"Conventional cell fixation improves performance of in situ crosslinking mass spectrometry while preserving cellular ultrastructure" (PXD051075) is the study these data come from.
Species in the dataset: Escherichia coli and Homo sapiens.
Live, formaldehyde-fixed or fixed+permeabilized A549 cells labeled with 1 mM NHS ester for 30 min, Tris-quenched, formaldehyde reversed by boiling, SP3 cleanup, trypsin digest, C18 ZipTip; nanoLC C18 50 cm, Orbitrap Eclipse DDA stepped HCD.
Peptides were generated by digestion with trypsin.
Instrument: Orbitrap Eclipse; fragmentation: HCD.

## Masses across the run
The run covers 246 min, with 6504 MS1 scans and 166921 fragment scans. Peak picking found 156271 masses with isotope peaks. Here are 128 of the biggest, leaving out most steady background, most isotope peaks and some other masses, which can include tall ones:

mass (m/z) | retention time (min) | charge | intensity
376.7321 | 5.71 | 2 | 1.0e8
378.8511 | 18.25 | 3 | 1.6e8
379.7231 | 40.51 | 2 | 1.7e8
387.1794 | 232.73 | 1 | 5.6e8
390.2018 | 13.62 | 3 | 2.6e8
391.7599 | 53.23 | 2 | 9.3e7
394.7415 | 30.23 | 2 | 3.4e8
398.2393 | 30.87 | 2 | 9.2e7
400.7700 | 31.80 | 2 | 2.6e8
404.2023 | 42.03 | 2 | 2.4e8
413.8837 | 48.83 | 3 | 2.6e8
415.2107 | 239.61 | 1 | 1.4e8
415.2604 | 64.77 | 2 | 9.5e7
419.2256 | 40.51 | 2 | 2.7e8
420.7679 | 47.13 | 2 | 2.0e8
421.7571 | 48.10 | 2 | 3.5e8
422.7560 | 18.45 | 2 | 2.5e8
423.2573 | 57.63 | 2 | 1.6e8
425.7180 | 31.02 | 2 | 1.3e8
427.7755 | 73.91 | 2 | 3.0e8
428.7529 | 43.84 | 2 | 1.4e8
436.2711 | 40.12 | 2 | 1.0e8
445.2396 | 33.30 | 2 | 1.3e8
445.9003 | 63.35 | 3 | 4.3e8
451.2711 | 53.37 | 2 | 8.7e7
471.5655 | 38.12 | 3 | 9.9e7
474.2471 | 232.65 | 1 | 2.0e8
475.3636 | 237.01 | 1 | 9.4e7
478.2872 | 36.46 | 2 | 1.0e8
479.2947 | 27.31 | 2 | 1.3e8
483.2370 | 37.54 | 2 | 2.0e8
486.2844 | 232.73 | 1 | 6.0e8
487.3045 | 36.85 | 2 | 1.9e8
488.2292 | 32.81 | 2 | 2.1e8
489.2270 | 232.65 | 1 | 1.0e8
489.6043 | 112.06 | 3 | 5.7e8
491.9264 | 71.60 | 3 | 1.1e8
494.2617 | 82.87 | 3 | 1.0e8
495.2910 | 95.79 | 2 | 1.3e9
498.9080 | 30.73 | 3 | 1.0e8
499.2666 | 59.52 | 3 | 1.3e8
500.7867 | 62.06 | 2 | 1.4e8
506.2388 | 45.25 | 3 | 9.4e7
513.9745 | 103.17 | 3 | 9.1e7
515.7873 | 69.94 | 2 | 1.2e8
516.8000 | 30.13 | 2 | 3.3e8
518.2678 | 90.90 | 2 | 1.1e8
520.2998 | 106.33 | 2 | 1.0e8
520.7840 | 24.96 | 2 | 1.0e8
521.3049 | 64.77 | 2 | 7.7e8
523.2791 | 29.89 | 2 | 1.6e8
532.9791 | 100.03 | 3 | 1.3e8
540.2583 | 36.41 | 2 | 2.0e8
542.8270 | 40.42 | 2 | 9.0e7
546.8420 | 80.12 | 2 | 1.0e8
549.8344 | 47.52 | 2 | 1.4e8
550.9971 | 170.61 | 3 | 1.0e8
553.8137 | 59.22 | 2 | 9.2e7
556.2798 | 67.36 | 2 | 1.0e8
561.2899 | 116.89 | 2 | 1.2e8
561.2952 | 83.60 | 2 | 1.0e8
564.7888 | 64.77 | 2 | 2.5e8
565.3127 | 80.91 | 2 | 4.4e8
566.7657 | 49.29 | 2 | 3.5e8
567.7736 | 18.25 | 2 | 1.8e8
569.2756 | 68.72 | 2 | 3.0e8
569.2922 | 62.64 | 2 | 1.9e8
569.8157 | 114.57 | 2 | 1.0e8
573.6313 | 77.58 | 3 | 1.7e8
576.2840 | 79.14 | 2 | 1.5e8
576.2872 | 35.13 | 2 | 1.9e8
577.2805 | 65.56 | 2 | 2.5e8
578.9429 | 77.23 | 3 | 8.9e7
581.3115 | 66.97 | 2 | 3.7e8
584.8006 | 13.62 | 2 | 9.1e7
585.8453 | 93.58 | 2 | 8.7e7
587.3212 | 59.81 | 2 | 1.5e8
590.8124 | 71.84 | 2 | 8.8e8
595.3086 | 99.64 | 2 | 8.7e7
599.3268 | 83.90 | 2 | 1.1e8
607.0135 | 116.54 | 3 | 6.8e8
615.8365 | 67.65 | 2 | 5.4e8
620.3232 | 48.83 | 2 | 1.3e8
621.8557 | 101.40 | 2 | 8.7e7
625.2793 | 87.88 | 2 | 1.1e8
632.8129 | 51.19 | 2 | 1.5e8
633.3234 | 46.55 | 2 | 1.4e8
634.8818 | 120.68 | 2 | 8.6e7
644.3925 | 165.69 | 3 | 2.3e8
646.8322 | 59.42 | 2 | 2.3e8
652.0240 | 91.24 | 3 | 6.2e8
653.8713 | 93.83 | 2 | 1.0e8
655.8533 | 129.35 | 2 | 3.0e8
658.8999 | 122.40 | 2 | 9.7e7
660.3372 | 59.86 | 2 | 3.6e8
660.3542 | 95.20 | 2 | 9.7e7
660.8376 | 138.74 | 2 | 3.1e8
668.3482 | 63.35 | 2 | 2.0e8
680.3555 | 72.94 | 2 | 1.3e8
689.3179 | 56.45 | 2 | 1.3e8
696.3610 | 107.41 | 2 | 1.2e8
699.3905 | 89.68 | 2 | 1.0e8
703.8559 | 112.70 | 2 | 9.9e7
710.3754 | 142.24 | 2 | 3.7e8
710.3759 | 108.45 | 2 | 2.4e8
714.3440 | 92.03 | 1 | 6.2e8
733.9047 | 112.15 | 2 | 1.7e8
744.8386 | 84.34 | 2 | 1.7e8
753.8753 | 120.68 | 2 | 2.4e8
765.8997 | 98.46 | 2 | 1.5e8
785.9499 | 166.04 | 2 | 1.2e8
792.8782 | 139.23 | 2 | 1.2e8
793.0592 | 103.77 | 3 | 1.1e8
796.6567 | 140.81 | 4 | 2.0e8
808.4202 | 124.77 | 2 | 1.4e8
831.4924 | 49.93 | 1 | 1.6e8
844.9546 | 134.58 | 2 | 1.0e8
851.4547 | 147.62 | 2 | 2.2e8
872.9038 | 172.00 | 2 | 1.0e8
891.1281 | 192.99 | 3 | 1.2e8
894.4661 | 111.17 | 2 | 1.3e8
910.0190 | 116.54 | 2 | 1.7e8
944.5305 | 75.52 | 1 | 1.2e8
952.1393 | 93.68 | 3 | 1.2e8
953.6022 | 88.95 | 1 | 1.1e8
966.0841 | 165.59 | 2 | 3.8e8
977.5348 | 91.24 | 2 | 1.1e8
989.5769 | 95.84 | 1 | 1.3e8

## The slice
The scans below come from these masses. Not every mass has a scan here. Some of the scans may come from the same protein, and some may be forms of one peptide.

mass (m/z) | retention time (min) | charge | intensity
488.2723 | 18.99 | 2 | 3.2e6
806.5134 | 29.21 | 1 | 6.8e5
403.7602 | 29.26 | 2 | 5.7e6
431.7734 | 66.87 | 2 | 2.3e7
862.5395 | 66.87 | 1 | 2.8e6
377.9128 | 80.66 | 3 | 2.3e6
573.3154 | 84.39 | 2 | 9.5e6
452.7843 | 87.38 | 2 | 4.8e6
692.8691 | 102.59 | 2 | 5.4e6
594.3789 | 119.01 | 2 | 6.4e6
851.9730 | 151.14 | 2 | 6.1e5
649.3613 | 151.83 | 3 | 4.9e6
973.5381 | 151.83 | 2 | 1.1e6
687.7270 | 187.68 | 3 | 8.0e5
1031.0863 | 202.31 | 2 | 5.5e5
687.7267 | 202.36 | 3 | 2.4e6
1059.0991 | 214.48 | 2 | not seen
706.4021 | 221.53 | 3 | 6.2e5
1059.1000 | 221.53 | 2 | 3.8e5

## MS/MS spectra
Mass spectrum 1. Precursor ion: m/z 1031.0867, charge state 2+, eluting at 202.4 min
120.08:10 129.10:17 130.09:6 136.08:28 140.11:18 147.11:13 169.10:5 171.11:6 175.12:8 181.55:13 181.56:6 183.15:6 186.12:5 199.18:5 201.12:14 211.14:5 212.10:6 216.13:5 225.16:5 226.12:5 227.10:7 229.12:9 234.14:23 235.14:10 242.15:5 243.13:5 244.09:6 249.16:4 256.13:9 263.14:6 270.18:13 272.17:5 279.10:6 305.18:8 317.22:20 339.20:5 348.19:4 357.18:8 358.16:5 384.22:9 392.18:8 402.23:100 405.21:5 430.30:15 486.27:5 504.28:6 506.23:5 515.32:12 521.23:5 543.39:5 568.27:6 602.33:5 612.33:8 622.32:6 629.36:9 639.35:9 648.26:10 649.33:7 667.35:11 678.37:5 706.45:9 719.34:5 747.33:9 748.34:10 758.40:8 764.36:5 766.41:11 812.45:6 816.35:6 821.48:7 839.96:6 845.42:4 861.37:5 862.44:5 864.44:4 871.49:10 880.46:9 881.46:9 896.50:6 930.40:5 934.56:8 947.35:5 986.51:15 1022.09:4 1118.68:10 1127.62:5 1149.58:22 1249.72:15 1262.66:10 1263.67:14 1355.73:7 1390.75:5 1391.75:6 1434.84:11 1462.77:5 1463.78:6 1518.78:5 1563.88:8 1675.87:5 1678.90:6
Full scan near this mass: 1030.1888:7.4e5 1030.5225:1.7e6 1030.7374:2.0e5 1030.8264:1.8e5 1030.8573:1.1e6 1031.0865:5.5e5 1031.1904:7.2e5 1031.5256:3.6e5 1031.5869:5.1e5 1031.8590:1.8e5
Call: IGVLDEGKMK(prop)LDYILGLK
Confidence in the match: very likely
Source protein: Small ribosomal subunit protein uS4 (RPS9, P46781)
Marked peaks: 129.10 [y1-H2O], 130.09 [y1-NH3], 136.08 [Imm-Y], 147.11 [y1], 171.11 [b2], 270.18 [b3], 317.22 [y3], 358.16 [LDE internal], 392.18 [LDY internal], 430.30 [y4], 543.39 [y5], 612.33 [b11-NH3(2+)], 678.37 [b12(2+)], 706.45 [y6], 812.45 [b8], 821.48 [y7], 839.96 [y14(2+)], 896.50 [y15(2+)], 934.56 [y8], 1022.09 [parent-H2O(2+)], 1118.68 [y9], 1127.62 [b10], 1249.72 [y10], 1355.73 [b12], 1434.84 [y12], 1518.78 [b13], 1563.88 [y13], 1678.90 [y14]

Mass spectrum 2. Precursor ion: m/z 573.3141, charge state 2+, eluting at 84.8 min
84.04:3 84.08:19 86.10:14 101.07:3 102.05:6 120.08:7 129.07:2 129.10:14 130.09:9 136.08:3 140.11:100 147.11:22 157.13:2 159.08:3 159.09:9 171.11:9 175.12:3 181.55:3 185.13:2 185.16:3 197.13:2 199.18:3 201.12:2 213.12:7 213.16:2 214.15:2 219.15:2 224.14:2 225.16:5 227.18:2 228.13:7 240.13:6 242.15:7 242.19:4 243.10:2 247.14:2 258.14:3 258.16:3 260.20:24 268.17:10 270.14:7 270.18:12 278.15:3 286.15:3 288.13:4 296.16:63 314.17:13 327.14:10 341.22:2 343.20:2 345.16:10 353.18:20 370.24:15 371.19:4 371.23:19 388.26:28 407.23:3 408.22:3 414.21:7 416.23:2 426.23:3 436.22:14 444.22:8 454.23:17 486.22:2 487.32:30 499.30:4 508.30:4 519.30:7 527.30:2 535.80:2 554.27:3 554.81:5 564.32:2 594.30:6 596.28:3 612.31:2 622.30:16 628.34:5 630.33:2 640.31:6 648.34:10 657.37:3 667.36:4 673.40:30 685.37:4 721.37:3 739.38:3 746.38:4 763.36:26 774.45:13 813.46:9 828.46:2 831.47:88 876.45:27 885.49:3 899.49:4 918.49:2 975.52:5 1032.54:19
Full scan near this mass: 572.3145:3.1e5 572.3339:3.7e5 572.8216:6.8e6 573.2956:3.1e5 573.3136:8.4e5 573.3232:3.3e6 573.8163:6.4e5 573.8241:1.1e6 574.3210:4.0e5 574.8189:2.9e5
Compared with scan 1, this peptide measures about 915.55 Da lighter. The peaks in common include scan 1's b2, b3 and y1. Moved by the same mass: scan 1's y12 to 519.30 (y4 here), y13 to 648.34 (y5 here), y14 to 763.36 (y6 here).
Call: IGVLDEGK(prop)MK
Confidence in the match: very likely
Source protein: Small ribosomal subunit protein uS4 (RPS9, P46781)
Marked peaks: 84.04 [Imm-E-H2O], 84.08 [Imm-K-NH3], 86.10 [Imm-L/I], 102.05 [Imm-E], 129.10 [y1-H2O], 130.09 [y1-NH3], 147.11 [y1], 171.11 [b2], 242.19 [a3], 270.18 [b3], 278.15 [y2], 519.30 [y4], 630.33 [y5-H2O], 648.34 [y5], 763.36 [y6], 876.45 [y7], 975.52 [y8], 1032.54 [y9]

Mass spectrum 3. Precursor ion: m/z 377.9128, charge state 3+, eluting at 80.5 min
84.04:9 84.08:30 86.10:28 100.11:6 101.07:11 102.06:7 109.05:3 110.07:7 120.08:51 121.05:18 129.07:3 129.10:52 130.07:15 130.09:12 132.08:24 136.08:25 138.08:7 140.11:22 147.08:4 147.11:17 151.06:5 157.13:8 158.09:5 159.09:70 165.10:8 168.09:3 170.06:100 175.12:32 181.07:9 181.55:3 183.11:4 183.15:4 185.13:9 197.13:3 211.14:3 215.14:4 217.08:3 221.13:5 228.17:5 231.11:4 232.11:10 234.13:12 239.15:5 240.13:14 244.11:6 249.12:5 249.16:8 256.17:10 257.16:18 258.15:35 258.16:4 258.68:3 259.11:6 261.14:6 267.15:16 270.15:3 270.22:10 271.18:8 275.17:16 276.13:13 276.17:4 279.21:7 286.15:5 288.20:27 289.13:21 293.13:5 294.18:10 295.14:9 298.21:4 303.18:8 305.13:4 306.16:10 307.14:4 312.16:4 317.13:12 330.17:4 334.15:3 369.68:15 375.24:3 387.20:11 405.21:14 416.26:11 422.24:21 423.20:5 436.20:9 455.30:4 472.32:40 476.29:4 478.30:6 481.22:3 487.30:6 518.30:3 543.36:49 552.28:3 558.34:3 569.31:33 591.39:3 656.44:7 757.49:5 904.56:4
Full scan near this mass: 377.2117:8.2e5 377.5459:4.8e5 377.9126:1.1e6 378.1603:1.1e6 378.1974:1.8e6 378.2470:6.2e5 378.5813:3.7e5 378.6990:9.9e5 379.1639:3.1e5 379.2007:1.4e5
Call: VKFTLAK(prop)IR
Confidence in the match: very likely
Source protein: Small ribosomal subunit protein uS4 (RPS9, P46781)
Marked peaks: 84.08 [Imm-K-NH3], 86.10 [Imm-L/I], 120.08 [Imm-F], 158.09 [y1-NH3], 175.12 [y1], 211.14 [b2-NH3], 228.17 [b2], 271.18 [y2-NH3], 288.20 [y2], 375.24 [b3], 455.30 [y3-NH3], 472.32 [y3], 476.29 [b4], 543.36 [y4], 656.44 [y5], 757.49 [y6], 904.56 [y7]

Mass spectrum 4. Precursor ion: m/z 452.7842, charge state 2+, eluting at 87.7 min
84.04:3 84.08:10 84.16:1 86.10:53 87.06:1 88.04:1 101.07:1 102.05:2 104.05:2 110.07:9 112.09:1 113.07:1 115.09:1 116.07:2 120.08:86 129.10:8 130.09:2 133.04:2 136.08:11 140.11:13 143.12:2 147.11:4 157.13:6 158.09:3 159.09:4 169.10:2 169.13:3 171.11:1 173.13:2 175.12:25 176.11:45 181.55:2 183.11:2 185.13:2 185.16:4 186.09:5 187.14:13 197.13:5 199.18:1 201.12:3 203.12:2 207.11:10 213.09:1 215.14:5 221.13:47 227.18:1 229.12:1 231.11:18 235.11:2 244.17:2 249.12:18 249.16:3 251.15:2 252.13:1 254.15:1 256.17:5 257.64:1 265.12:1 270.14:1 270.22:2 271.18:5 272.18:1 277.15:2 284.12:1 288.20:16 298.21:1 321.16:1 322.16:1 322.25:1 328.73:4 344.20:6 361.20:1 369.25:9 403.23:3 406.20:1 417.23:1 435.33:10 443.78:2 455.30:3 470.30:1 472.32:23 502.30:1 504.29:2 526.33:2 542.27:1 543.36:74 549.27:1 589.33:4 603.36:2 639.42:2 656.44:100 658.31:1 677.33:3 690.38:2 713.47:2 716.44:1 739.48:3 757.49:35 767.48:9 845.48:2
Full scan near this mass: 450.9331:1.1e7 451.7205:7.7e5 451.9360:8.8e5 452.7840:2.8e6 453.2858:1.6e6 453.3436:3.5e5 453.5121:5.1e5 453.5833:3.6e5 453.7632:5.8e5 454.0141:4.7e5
Against scan 3, the neutral mass is about 227.16 Da lighter. Shared peaks include that scan's y1, y2, y3, y4, y5 and y6. Moved by the same mass: scan 3's b4 to 249.12 (b2 here).
Call: FTLAK(prop)IR
Confidence in the match: very likely
Source protein: Small ribosomal subunit protein uS4 (RPS9, P46781)
Marked peaks: 86.10 [Imm-L/I], 112.09 [Imm-R-NH3], 120.08 [Imm-F], 157.13 [LA-CO internal], 158.09 [y1-NH3], 175.12 [y1], 185.13 [LA internal], 187.14 [TL-CO internal], 197.13 [TL-H2O internal], 215.14 [TL internal], 221.13 [a2], 231.11 [b2-H2O], 249.12 [b2], 256.17 [AK(prop) internal], 270.22 [K(prop)I-CO internal], 271.18 [y2-NH3], 272.18 [y4(2+)], 288.20 [y2], 298.21 [K(prop)I internal], 328.73 [y5(2+)], 344.20 [b3-H2O], 369.25 [LAK(prop) internal], 443.78 [parent-H2O(2+)], 455.30 [y3-NH3], 470.30 [TLAK(prop) internal], 472.32 [y3], 526.33 [y4-NH3], 543.36 [y4], 639.42 [y5-NH3], 656.44 [y5], 739.48 [y6-H2O], 757.49 [y6]

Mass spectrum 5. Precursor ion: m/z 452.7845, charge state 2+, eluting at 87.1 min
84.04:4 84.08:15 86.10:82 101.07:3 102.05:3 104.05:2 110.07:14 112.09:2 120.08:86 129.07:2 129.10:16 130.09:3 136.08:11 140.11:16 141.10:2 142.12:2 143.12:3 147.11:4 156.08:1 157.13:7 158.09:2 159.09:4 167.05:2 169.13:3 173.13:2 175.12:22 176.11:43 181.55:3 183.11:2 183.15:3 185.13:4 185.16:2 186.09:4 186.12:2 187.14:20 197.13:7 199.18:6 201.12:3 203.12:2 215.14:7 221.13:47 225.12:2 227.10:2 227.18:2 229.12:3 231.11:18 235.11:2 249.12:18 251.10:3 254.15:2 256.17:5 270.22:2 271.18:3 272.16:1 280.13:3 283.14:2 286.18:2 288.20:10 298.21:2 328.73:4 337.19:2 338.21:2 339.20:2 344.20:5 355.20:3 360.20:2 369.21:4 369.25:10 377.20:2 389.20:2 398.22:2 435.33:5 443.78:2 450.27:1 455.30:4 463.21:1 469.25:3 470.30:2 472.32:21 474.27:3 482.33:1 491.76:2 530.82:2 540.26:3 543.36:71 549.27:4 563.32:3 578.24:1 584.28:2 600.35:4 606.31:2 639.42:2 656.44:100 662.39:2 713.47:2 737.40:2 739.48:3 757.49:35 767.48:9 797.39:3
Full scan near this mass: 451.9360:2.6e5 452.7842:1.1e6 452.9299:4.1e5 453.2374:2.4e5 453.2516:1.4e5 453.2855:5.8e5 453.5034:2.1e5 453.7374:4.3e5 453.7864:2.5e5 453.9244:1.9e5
The same precursor as scan 4. Shared peaks include that scan's b2, y1, y2, y3, y4, y5, y5(2+) and y6.
Call: FTLAK(prop)IR
Confidence in the match: very likely
Source protein: Small ribosomal subunit protein uS4 (RPS9, P46781)
Marked peaks: 86.10 [Imm-L/I], 112.09 [Imm-R-NH3], 120.08 [Imm-F], 157.13 [LA-CO internal], 158.09 [y1-NH3], 175.12 [y1], 185.13 [LA internal], 187.14 [TL-CO internal], 197.13 [TL-H2O internal], 215.14 [TL internal], 221.13 [a2], 231.11 [b2-H2O], 249.12 [b2], 256.17 [AK(prop) internal], 270.22 [K(prop)I-CO internal], 271.18 [y2-NH3], 286.18 [TLA internal], 288.20 [y2], 298.21 [K(prop)I internal], 328.73 [y5(2+)], 344.20 [b3-H2O], 369.25 [LAK(prop) internal], 443.78 [parent-H2O(2+)], 455.30 [y3-NH3], 470.30 [TLAK(prop) internal], 472.32 [y3], 482.33 [LAK(prop)I internal], 543.36 [y4], 639.42 [y5-NH3], 656.44 [y5], 739.48 [y6-H2O], 757.49 [y6]

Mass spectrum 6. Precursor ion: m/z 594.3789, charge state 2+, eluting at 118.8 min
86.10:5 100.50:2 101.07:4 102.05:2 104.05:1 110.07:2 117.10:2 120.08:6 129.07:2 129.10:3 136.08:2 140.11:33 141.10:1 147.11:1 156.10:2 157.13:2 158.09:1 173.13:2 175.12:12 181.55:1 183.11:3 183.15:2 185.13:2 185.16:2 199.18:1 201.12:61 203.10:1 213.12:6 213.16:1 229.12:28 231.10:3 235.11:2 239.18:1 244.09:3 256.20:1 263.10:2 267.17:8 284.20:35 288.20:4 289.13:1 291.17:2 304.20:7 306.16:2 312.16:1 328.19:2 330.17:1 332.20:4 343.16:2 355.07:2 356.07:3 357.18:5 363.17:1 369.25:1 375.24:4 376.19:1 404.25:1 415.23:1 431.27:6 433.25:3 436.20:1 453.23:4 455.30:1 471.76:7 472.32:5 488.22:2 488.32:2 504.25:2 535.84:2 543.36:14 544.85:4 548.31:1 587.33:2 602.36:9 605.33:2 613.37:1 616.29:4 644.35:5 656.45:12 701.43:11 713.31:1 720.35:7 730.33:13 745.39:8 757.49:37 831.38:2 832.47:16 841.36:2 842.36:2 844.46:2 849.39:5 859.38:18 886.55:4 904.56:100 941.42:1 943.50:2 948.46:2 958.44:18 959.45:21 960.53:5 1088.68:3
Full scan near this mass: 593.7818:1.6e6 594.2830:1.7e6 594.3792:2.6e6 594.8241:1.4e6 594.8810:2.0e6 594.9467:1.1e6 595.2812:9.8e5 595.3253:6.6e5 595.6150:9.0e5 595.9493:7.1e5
Against scan 3, this peptide measures about 56.03 Da heavier. The peaks in common include scan 3's y1, y2, y3, y4, y5, y6 and y7. Moved by the same mass: scan 3's b2 to 284.20, b3 to 431.27.
Call: VK(prop)FTLAK(prop)IR
Confidence in the match: very likely
Source protein: Small ribosomal subunit protein uS4 (RPS9, P46781)
Marked peaks: 86.10 [Imm-L/I], 120.08 [Imm-F], 158.09 [y1-NH3], 175.12 [y1], 256.20 [a2], 267.17 [b2-NH3], 284.20 [b2], 288.20 [y2], 369.25 [LAK(prop) internal], 415.23 [K(prop)FT-H2O internal], 431.27 [b3], 433.25 [K(prop)FT internal], 455.30 [y3-NH3], 472.32 [y3], 535.84 [y8-H2O(2+)], 543.36 [y4], 544.85 [y8(2+)], 656.45 [y5], 757.49 [y6], 886.55 [y7-H2O], 904.56 [y7], 1088.68 [y8]

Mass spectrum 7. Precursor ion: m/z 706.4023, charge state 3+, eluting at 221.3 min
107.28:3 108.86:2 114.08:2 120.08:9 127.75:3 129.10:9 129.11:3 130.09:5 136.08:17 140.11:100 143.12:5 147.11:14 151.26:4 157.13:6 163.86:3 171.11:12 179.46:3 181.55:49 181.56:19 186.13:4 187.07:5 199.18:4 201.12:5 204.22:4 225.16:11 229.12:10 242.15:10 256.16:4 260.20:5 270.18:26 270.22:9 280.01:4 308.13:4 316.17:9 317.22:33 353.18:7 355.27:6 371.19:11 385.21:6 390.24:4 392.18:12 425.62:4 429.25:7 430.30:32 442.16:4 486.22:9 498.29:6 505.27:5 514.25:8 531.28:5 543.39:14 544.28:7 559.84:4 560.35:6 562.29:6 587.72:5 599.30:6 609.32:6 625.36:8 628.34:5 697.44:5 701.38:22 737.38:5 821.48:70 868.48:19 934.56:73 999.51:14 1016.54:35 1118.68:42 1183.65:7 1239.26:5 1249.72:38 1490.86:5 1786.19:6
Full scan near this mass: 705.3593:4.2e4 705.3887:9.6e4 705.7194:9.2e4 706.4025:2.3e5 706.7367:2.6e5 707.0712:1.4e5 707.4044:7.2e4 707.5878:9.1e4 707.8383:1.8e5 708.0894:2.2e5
Compared with scan 1, the neutral mass is about 56.03 Da heavier. Shared peaks include scan 1's y1, y3, y4, y5, y7, y8, y9 and y10. Moved by the same mass: scan 1's b8 to 868.48, b10 to 1183.65, y12 to 1490.86.
Call: IGVLDEGK(prop)MK(prop)LDYILGLK
Confidence in the match: very likely
Source protein: Small ribosomal subunit protein uS4 (RPS9, P46781)
Marked peaks: 129.10 [y1-H2O], 130.09 [y1-NH3], 136.08 [Imm-Y], 143.12 [a2], 147.11 [y1], 171.11 [b2], 187.07 [EG internal], 201.12 [LD-CO internal], 229.12 [LD internal], 242.15 [GK(prop) internal], 260.20 [y2], 270.18 [b3], 316.17 [K(prop)M internal], 317.22 [y3], 353.18 [EGK(prop)-H2O internal], 371.19 [EGK(prop) internal], 385.21 [GVLD internal], 390.24 [YIL internal], 392.18 [LDY internal], 429.25 [MK(prop)L internal], 430.30 [y4], 486.22 [DEGK(prop) internal], 498.29 [b5], 505.27 [LDYI internal], 543.39 [y5], 544.28 [MK(prop)LD internal], 559.84 [y9(2+)], 560.35 [y9(2+) isotope], 609.32 [b6-H2O], 625.36 [y10(2+)], 821.48 [y7], 868.48 [b8], 934.56 [y8], 999.51 [b9], 1118.68 [y9], 1183.65 [b10], 1249.72 [y10], 1490.86 [y12]

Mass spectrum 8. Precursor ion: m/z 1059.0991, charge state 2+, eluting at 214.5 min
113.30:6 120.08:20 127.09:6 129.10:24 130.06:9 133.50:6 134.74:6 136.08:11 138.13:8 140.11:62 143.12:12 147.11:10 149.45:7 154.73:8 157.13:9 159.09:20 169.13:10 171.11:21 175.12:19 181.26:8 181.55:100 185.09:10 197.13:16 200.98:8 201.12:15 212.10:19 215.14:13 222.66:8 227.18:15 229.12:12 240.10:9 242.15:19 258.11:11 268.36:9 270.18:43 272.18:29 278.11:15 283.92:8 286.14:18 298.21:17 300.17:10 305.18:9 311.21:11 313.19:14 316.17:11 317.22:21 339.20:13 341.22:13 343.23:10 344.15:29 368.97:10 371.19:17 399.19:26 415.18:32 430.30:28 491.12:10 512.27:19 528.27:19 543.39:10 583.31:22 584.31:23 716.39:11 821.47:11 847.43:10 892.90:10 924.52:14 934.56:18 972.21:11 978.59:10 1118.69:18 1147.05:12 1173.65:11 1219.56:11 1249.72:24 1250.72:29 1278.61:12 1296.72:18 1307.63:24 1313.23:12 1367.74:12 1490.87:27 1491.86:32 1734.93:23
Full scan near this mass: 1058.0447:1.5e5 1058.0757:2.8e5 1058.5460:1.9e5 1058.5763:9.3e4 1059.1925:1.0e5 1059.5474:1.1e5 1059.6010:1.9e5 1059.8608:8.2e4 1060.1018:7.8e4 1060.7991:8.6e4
Same neutral mass as scan 7, at another charge, but 7 min earlier. Recurring here: that scan's y3, y4, y5, y7, y8, y9, y10 and y12.
Call: IGVLDEGK(prop)MK(prop)LDYILGLK
Confidence in the match: very likely
Source protein: Small ribosomal subunit protein uS4 (RPS9, P46781)
Marked peaks: 129.10 [y1-H2O], 136.08 [Imm-Y], 143.12 [a2], 147.11 [y1], 171.11 [b2], 270.18 [b3], 317.22 [y3], 371.19 [EGK(prop) internal], 415.18 [LDEG internal], 430.30 [y4], 543.39 [y5], 583.31 [b10-H2O(2+)], 821.47 [y7], 924.52 [y15(2+)], 934.56 [y8], 1118.69 [y9], 1249.72 [y10], 1250.72 [y10 isotope], 1296.72 [b11], 1490.87 [y12], 1491.86 [y12 isotope], 1734.93 [y14]

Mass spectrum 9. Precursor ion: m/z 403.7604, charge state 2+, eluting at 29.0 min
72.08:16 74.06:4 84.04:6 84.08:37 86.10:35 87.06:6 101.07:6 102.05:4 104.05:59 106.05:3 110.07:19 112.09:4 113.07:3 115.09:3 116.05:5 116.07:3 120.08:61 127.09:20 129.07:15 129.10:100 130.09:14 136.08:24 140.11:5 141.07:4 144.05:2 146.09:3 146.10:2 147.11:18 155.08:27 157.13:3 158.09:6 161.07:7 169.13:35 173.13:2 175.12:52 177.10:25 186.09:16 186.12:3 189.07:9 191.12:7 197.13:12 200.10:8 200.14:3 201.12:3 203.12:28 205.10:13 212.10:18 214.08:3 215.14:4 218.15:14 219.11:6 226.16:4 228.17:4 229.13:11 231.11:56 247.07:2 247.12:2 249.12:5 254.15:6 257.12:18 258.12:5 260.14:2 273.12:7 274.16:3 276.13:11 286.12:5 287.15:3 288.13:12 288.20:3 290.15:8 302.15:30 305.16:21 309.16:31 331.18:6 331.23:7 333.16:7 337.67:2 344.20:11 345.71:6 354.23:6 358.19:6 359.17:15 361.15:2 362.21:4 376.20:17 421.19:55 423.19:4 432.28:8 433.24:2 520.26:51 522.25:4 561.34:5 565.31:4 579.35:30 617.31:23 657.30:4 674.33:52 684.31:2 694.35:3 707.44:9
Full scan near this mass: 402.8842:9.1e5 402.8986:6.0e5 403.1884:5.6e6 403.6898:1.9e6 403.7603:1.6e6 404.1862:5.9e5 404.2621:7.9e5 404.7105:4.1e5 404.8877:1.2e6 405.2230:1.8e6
Relative to scan 3, the neutral mass is about 325.21 Da lighter. Shared peaks include scan 3's b2. Moved by the same mass: scan 3's y3 to 147.11 (y1 here), y4 to 218.15 (y2 here), y5 to 331.23 (y3 here), y6 to 432.28 (y4 here), y7 to 579.35 (y5 here).
Call: VKFTLAK
Confidence in the match: near certain
Source protein: Small ribosomal subunit protein uS4 (RPS9, P46781)
Marked peaks: 72.08 [Imm-V], 74.06 [Imm-T], 84.08 [Imm-K-NH3], 86.10 [Imm-L/I], 120.08 [Imm-F], 129.10 [y1-H2O], 130.09 [y1-NH3], 147.11 [y1], 200.14 [y2-H2O], 201.12 [y2-NH3], 218.15 [y2], 228.17 [b2], 331.23 [y3], 345.71 [y6-NH3(2+)], 354.23 [y6(2+)], 432.28 [y4], 561.34 [y5-H2O], 579.35 [y5], 707.44 [y6]
Looks chimeric with: MGPVMDR, charge 2, m/z 403.19; its peaks: 175.12 [y1], 189.07 [b2], 286.12 [b3], 290.15 [y2], 421.19 [y3], 520.26 [y4], 617.31 [y5], 674.33 [y6]

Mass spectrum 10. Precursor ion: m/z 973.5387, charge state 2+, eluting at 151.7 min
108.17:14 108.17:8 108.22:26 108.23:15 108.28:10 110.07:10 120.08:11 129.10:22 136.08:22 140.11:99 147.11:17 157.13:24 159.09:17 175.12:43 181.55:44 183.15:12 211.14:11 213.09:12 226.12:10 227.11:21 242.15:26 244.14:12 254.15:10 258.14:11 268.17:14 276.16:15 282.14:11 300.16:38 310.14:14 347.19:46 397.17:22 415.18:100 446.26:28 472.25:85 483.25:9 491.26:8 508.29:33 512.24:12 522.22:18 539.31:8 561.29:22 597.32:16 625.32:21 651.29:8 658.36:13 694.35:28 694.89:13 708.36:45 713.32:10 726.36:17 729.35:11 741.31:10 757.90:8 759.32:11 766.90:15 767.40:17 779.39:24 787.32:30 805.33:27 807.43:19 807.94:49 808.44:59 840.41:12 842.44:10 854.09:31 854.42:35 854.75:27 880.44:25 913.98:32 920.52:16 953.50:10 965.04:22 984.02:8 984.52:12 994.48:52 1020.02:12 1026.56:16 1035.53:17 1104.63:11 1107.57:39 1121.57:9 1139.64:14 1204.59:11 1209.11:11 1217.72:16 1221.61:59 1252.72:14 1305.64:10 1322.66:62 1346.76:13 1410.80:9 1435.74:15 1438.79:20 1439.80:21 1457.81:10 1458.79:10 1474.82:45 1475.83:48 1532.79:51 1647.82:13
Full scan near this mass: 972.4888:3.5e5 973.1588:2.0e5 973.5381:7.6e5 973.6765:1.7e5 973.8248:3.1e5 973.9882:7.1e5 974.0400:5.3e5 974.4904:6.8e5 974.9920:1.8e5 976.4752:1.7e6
Call: SRLDQELK(prop)LIGEYGLR
Confidence in the match: very likely
Source protein: Small ribosomal subunit protein uS4 (RPS9, P46781)
Marked peaks: 136.08 [Imm-Y], 175.12 [y1], 227.11 [b2-NH3], 244.14 [b2], 282.14 [IGE-H2O internal], 300.16 [IGE internal], 472.25 [b4], 491.26 [y4-NH3], 508.29 [y4], 694.35 [y6], 729.35 [b6], 807.43 [y7], 842.44 [b7], 920.52 [y8], 1026.56 [b8], 1104.63 [y9], 1139.64 [b9], 1217.72 [y10], 1252.72 [b10], 1346.76 [y11], 1410.80 [a12], 1438.79 [b12], 1439.80 [b12 isotope], 1474.82 [y12], 1475.83 [y12 isotope]

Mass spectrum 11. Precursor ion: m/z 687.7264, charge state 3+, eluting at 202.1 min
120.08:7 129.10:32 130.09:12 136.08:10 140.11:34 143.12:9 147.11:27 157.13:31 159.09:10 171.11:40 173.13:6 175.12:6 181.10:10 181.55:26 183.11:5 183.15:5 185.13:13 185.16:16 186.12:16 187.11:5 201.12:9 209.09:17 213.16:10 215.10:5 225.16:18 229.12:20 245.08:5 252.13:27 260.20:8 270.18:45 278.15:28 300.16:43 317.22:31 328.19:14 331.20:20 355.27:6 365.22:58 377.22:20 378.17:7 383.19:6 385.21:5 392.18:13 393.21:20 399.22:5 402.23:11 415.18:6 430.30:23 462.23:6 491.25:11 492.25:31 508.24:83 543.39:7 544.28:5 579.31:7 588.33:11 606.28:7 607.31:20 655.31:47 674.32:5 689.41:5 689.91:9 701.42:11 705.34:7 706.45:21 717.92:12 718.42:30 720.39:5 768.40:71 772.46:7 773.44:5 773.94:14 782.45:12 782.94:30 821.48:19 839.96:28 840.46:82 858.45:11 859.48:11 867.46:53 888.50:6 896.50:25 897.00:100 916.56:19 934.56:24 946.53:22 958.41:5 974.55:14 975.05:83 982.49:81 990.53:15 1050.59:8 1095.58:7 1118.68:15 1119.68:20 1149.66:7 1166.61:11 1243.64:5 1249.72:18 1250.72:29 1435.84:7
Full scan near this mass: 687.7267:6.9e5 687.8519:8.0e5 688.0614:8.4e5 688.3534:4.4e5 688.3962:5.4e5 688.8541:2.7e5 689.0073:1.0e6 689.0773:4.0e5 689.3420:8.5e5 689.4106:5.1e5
Same neutral mass as scan 1, at another charge and at about the same time. Recurring here: that scan's y5, y6, y7, y8, y9, y10, y14(2+) and y15(2+).
Call: IGVLDEGKMK(prop)LDYILGLK
Confidence in the match: very likely
Source protein: Small ribosomal subunit protein uS4 (RPS9, P46781)
Marked peaks: 129.10 [y1-H2O], 130.09 [y1-NH3], 136.08 [Imm-Y], 143.12 [a2], 147.11 [y1], 171.11 [b2], 260.20 [y2], 270.18 [b3], 317.22 [y3], 328.19 [VLD internal], 385.21 [GVLD internal], 392.18 [LDY internal], 402.23 [y7-H2O(2+)], 415.18 [LDEG internal], 430.30 [y4], 543.39 [y5], 544.28 [MK(prop)LD internal], 689.41 [y11(2+)], 689.91 [y11(2+) isotope], 706.45 [y6], 717.92 [y12(2+)], 773.44 [y13-H2O(2+)], 782.45 [y13(2+)], 821.48 [y7], 839.96 [y14(2+)], 896.50 [y15(2+)], 934.56 [y8], 974.55 [y17(2+)], 1118.68 [y9], 1119.68 [y9 isotope], 1249.72 [y10]

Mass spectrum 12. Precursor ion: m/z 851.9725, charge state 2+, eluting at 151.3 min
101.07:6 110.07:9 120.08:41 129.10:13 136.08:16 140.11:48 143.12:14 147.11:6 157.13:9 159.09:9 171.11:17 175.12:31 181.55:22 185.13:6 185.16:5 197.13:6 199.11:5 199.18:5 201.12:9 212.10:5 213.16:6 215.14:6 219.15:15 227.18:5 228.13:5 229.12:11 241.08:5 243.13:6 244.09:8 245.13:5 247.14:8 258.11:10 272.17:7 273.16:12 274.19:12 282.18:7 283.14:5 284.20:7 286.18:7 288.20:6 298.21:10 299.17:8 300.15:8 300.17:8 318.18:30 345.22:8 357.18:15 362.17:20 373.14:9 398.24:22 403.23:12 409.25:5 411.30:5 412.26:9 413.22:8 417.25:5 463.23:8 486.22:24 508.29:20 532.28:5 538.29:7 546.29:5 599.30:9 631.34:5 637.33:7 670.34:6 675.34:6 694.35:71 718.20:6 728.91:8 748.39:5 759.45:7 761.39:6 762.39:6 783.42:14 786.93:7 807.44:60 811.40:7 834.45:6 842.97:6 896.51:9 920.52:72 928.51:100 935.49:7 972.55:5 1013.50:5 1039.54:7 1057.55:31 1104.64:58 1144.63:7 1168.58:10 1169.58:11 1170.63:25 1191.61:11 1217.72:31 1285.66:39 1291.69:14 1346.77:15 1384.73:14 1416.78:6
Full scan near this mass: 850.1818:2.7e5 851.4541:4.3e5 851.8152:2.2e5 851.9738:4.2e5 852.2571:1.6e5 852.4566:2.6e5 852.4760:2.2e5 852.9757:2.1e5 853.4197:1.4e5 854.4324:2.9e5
Against scan 10, the neutral mass is about 243.13 Da lighter. Recurring here: that scan's y1, y4, y6, y7, y8, y9, y10 and y11. Shifted by that mass: scan 10's b4 to 229.12 (b2 here), b6 to 486.22 (b4 here), b7 to 599.30 (b5 here), b8 to 783.42 (b6 here), b9 to 896.51 (b7 here).
Call: LDQELK(prop)LIGEYGLR
Confidence in the match: very likely
Source protein: Small ribosomal subunit protein uS4 (RPS9, P46781)
Marked peaks: 101.07 [Imm-Q], 136.08 [Imm-Y], 175.12 [y1], 201.12 [a2], 229.12 [b2], 284.20 [LIG internal], 288.20 [y2], 300.15 [IGE internal], 345.22 [y3], 357.18 [b3], 373.14 [DQE internal], 411.30 [LK(prop)L internal], 486.22 [b4], 508.29 [y4], 599.30 [b5], 637.33 [y5], 694.35 [y6], 728.91 [y12-H2O(2+)], 783.42 [b6], 807.44 [y7], 842.97 [parent-H2O(2+)], 896.51 [b7], 920.52 [y8], 1104.64 [y9], 1217.72 [y10], 1346.77 [y11]

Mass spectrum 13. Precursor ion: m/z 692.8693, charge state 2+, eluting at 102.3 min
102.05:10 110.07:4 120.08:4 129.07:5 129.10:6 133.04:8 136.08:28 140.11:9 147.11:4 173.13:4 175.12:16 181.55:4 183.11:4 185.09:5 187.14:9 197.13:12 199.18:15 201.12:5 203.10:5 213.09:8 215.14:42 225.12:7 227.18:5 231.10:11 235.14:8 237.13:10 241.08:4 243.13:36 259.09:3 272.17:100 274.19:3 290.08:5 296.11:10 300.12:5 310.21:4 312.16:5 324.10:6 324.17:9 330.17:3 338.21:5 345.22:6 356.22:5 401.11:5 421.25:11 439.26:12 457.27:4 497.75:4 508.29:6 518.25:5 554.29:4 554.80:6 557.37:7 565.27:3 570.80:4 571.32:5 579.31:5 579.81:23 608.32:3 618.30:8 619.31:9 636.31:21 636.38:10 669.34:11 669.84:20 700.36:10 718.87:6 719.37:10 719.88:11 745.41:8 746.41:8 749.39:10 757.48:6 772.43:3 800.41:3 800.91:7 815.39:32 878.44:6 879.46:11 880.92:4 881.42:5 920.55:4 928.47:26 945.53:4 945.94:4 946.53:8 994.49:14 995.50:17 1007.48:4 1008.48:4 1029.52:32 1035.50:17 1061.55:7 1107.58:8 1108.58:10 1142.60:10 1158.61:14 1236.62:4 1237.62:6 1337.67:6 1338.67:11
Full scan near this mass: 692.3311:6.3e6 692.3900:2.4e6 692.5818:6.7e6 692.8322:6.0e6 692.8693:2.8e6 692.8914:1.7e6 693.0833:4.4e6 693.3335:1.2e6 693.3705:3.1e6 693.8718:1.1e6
Call: ELLTLDEK(prop)DPR
Confidence in the match: very likely
Source protein: Small ribosomal subunit protein uS4 (RPS9, P46781)
Marked peaks: 102.05 [a1], 175.12 [y1], 215.14 [a2], 225.12 [b2-H2O], 243.13 [b2], 272.17 [y2], 312.16 [TLD-H2O internal], 330.17 [TLD internal], 338.21 [b3-H2O], 356.22 [b3], 439.26 [b4-H2O], 457.27 [b4], 554.29 [y4-NH3], 571.32 [y4], 700.36 [y5], 815.39 [y6], 928.47 [y7], 1029.52 [y8], 1142.60 [y9]

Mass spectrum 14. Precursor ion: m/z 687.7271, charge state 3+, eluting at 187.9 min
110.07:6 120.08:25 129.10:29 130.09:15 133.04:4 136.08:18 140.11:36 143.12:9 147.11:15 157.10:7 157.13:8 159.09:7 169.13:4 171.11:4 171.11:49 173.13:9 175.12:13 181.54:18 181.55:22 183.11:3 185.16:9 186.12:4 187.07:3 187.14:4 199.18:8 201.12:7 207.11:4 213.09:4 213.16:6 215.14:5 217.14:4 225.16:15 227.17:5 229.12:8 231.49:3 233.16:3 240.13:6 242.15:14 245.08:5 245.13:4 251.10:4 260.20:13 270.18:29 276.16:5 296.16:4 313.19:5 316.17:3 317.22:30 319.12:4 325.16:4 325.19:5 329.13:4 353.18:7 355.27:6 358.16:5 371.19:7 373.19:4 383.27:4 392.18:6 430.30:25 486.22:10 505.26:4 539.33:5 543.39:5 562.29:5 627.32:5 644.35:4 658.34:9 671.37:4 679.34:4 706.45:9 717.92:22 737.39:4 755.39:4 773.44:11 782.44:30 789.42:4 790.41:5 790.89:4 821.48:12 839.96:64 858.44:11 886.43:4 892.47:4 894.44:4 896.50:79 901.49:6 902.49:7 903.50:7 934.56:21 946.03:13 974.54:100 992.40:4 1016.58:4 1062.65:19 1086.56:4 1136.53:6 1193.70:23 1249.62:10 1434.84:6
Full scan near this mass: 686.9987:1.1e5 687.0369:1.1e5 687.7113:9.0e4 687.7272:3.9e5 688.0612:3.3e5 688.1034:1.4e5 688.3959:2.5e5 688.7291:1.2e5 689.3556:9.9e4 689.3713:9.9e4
Same neutral mass as scan 1, in a different charge state, but 14 min earlier. A modification may sit on another residue here, which would move the fragments between the two sites. The peaks in common include that scan's y4, y5, y6, y7, y8, y12, y14(2+) and y15(2+).
Call: IGVLDEGK(prop)MKLDYILGLK
Confidence in the match: very likely
Source protein: Small ribosomal subunit protein uS4 (RPS9, P46781)
Marked peaks: 129.10 [y1-H2O], 130.09 [y1-NH3], 136.08 [Imm-Y], 143.12 [a2], 147.11 [y1], 157.10 [GV internal], 171.11 [b2], 185.16 [VL-CO internal], 187.07 [EG internal], 199.18 [IL-CO internal], 201.12 [LD-CO internal], 213.16 [VL internal], 227.17 [IL internal], 229.12 [LD internal], 242.15 [GK(prop) internal], 245.08 [DE internal], 260.20 [y2], 270.18 [b3], 316.17 [K(prop)M internal], 317.22 [y3], 353.18 [EGK(prop)-H2O internal], 355.27 [a4], 358.16 [LDE internal], 371.19 [EGK(prop) internal], 373.19 [GK(prop)M internal], 383.27 [b4], 392.18 [LDY internal], 430.30 [y4], 486.22 [DEGK(prop) internal], 505.26 [LDYI internal], 543.39 [y5], 706.45 [y6], 717.92 [y12(2+)], 773.44 [y13-H2O(2+)], 782.44 [y13(2+)], 821.48 [y7], 839.96 [y14(2+)], 896.50 [y15(2+)], 901.49 [b16(2+)], 934.56 [y8], 946.03 [y16(2+)], 974.54 [y17(2+)], 1062.65 [y9], 1193.70 [y10], 1434.84 [y12]

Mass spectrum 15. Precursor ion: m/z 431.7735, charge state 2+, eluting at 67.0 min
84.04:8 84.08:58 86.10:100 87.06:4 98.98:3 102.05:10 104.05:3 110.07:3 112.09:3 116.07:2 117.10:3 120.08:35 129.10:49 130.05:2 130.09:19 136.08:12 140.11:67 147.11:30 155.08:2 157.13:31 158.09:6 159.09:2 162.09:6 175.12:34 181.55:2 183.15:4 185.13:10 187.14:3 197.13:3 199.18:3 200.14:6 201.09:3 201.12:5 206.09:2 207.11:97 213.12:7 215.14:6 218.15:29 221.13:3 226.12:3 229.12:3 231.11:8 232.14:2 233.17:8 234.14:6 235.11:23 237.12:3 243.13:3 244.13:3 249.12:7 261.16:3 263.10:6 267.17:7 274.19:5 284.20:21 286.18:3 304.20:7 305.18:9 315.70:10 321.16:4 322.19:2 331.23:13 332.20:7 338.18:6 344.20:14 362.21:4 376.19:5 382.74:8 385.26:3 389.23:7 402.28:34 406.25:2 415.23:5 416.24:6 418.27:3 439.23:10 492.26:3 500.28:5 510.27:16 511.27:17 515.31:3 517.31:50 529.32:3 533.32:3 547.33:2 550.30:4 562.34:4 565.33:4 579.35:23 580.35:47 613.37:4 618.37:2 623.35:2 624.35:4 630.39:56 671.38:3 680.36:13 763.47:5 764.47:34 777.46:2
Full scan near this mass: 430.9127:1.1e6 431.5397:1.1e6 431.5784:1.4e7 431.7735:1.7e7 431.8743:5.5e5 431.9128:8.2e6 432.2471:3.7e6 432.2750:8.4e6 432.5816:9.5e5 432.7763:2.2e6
Relative to scan 9, this peptide measures about 56.03 Da heavier. Recurring here: scan 9's y1, y2, y3 and y5. Shifted by that mass: that scan's b2 to 284.20, y6 to 763.47.
Call: VK(prop)FTLAK
Confidence in the match: very likely
Source protein: Small ribosomal subunit protein uS4 (RPS9, P46781)
Marked peaks: 84.08 [Imm-K-NH3], 86.10 [Imm-L/I], 120.08 [Imm-F], 129.10 [y1-H2O], 130.09 [y1-NH3], 147.11 [y1], 200.14 [y2-H2O], 201.12 [y2-NH3], 218.15 [y2], 267.17 [b2-NH3], 284.20 [b2], 286.18 [TLA internal], 331.23 [y3], 344.20 [FTL-H2O internal], 362.21 [FTL internal], 579.35 [y5], 763.47 [y6]

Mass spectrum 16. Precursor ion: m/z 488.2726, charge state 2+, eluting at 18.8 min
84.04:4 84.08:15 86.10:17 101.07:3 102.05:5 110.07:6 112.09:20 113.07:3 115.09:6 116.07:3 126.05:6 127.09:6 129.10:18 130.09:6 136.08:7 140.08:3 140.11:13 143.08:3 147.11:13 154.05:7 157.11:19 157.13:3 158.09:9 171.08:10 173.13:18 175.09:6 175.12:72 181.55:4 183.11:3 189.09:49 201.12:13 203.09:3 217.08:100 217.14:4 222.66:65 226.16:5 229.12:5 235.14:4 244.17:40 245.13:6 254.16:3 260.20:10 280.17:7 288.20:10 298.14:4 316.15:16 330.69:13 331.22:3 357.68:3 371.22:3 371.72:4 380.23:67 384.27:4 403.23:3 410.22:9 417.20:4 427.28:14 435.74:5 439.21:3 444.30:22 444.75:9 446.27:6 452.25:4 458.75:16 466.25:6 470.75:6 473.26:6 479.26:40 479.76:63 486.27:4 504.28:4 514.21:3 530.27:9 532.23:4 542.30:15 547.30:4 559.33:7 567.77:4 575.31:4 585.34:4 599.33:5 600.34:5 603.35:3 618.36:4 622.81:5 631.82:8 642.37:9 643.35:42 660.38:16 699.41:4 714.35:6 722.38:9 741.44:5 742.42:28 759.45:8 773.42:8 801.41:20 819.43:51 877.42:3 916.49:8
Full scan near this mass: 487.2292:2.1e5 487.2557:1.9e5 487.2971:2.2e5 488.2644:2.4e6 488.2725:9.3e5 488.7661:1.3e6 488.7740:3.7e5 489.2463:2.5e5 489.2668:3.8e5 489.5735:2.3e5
Call: RPFEK(prop)SR
Confidence in the match: very likely
Source protein: Small ribosomal subunit protein uS4 (RPS9, P46781)
Marked peaks: 84.04 [Imm-E-H2O], 102.05 [Imm-E], 112.09 [Imm-R-NH3], 157.11 [y1-H2O], 158.09 [y1-NH3], 175.12 [y1], 245.13 [y2-NH3], 254.16 [b2], 410.22 [y6(2+)], 446.27 [y3], 479.26 [parent-H2O(2+)], 479.76 [parent-NH3(2+)], 530.27 [b4], 575.31 [y4], 722.38 [y5], 819.43 [y6]

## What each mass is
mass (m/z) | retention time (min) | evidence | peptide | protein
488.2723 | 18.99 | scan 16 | RPFEK(prop)SR | RPS9
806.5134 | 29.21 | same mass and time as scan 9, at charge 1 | VKFTLAK | RPS9
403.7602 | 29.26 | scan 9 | VKFTLAK | RPS9
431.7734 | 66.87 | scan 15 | VK(prop)FTLAK | RPS9
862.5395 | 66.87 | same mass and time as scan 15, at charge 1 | VK(prop)FTLAK | RPS9
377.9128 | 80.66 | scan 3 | VKFTLAK(prop)IR | RPS9
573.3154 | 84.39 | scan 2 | IGVLDEGK(prop)MK | RPS9
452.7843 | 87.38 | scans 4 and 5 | FTLAK(prop)IR | RPS9
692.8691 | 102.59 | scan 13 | ELLTLDEK(prop)DPR | RPS9
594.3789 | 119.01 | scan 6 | VK(prop)FTLAK(prop)IR | RPS9
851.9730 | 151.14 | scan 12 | LDQELK(prop)LIGEYGLR | RPS9
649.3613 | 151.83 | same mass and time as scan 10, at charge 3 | SRLDQELK(prop)LIGEYGLR | RPS9
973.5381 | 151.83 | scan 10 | SRLDQELK(prop)LIGEYGLR | RPS9
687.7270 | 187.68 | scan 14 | IGVLDEGK(prop)MKLDYILGLK | RPS9
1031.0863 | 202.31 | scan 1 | IGVLDEGKMK(prop)LDYILGLK | RPS9
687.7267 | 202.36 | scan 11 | IGVLDEGKMK(prop)LDYILGLK | RPS9
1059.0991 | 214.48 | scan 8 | IGVLDEGK(prop)MK(prop)LDYILGLK | RPS9
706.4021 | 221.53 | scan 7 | IGVLDEGK(prop)MK(prop)LDYILGLK | RPS9
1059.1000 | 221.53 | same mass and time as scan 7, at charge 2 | IGVLDEGK(prop)MK(prop)LDYILGLK | RPS9

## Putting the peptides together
- Scans 1, 2, 3, 4, 5, 6, 7, 8, 9, 10, 11, 12, 13, 14, 15 and 16: 9 peptides of Small ribosomal subunit protein uS4 (RPS9, P46781). These scans cover residues 18-38, 46-54, 59-69 and 84-101 of its 194 residues.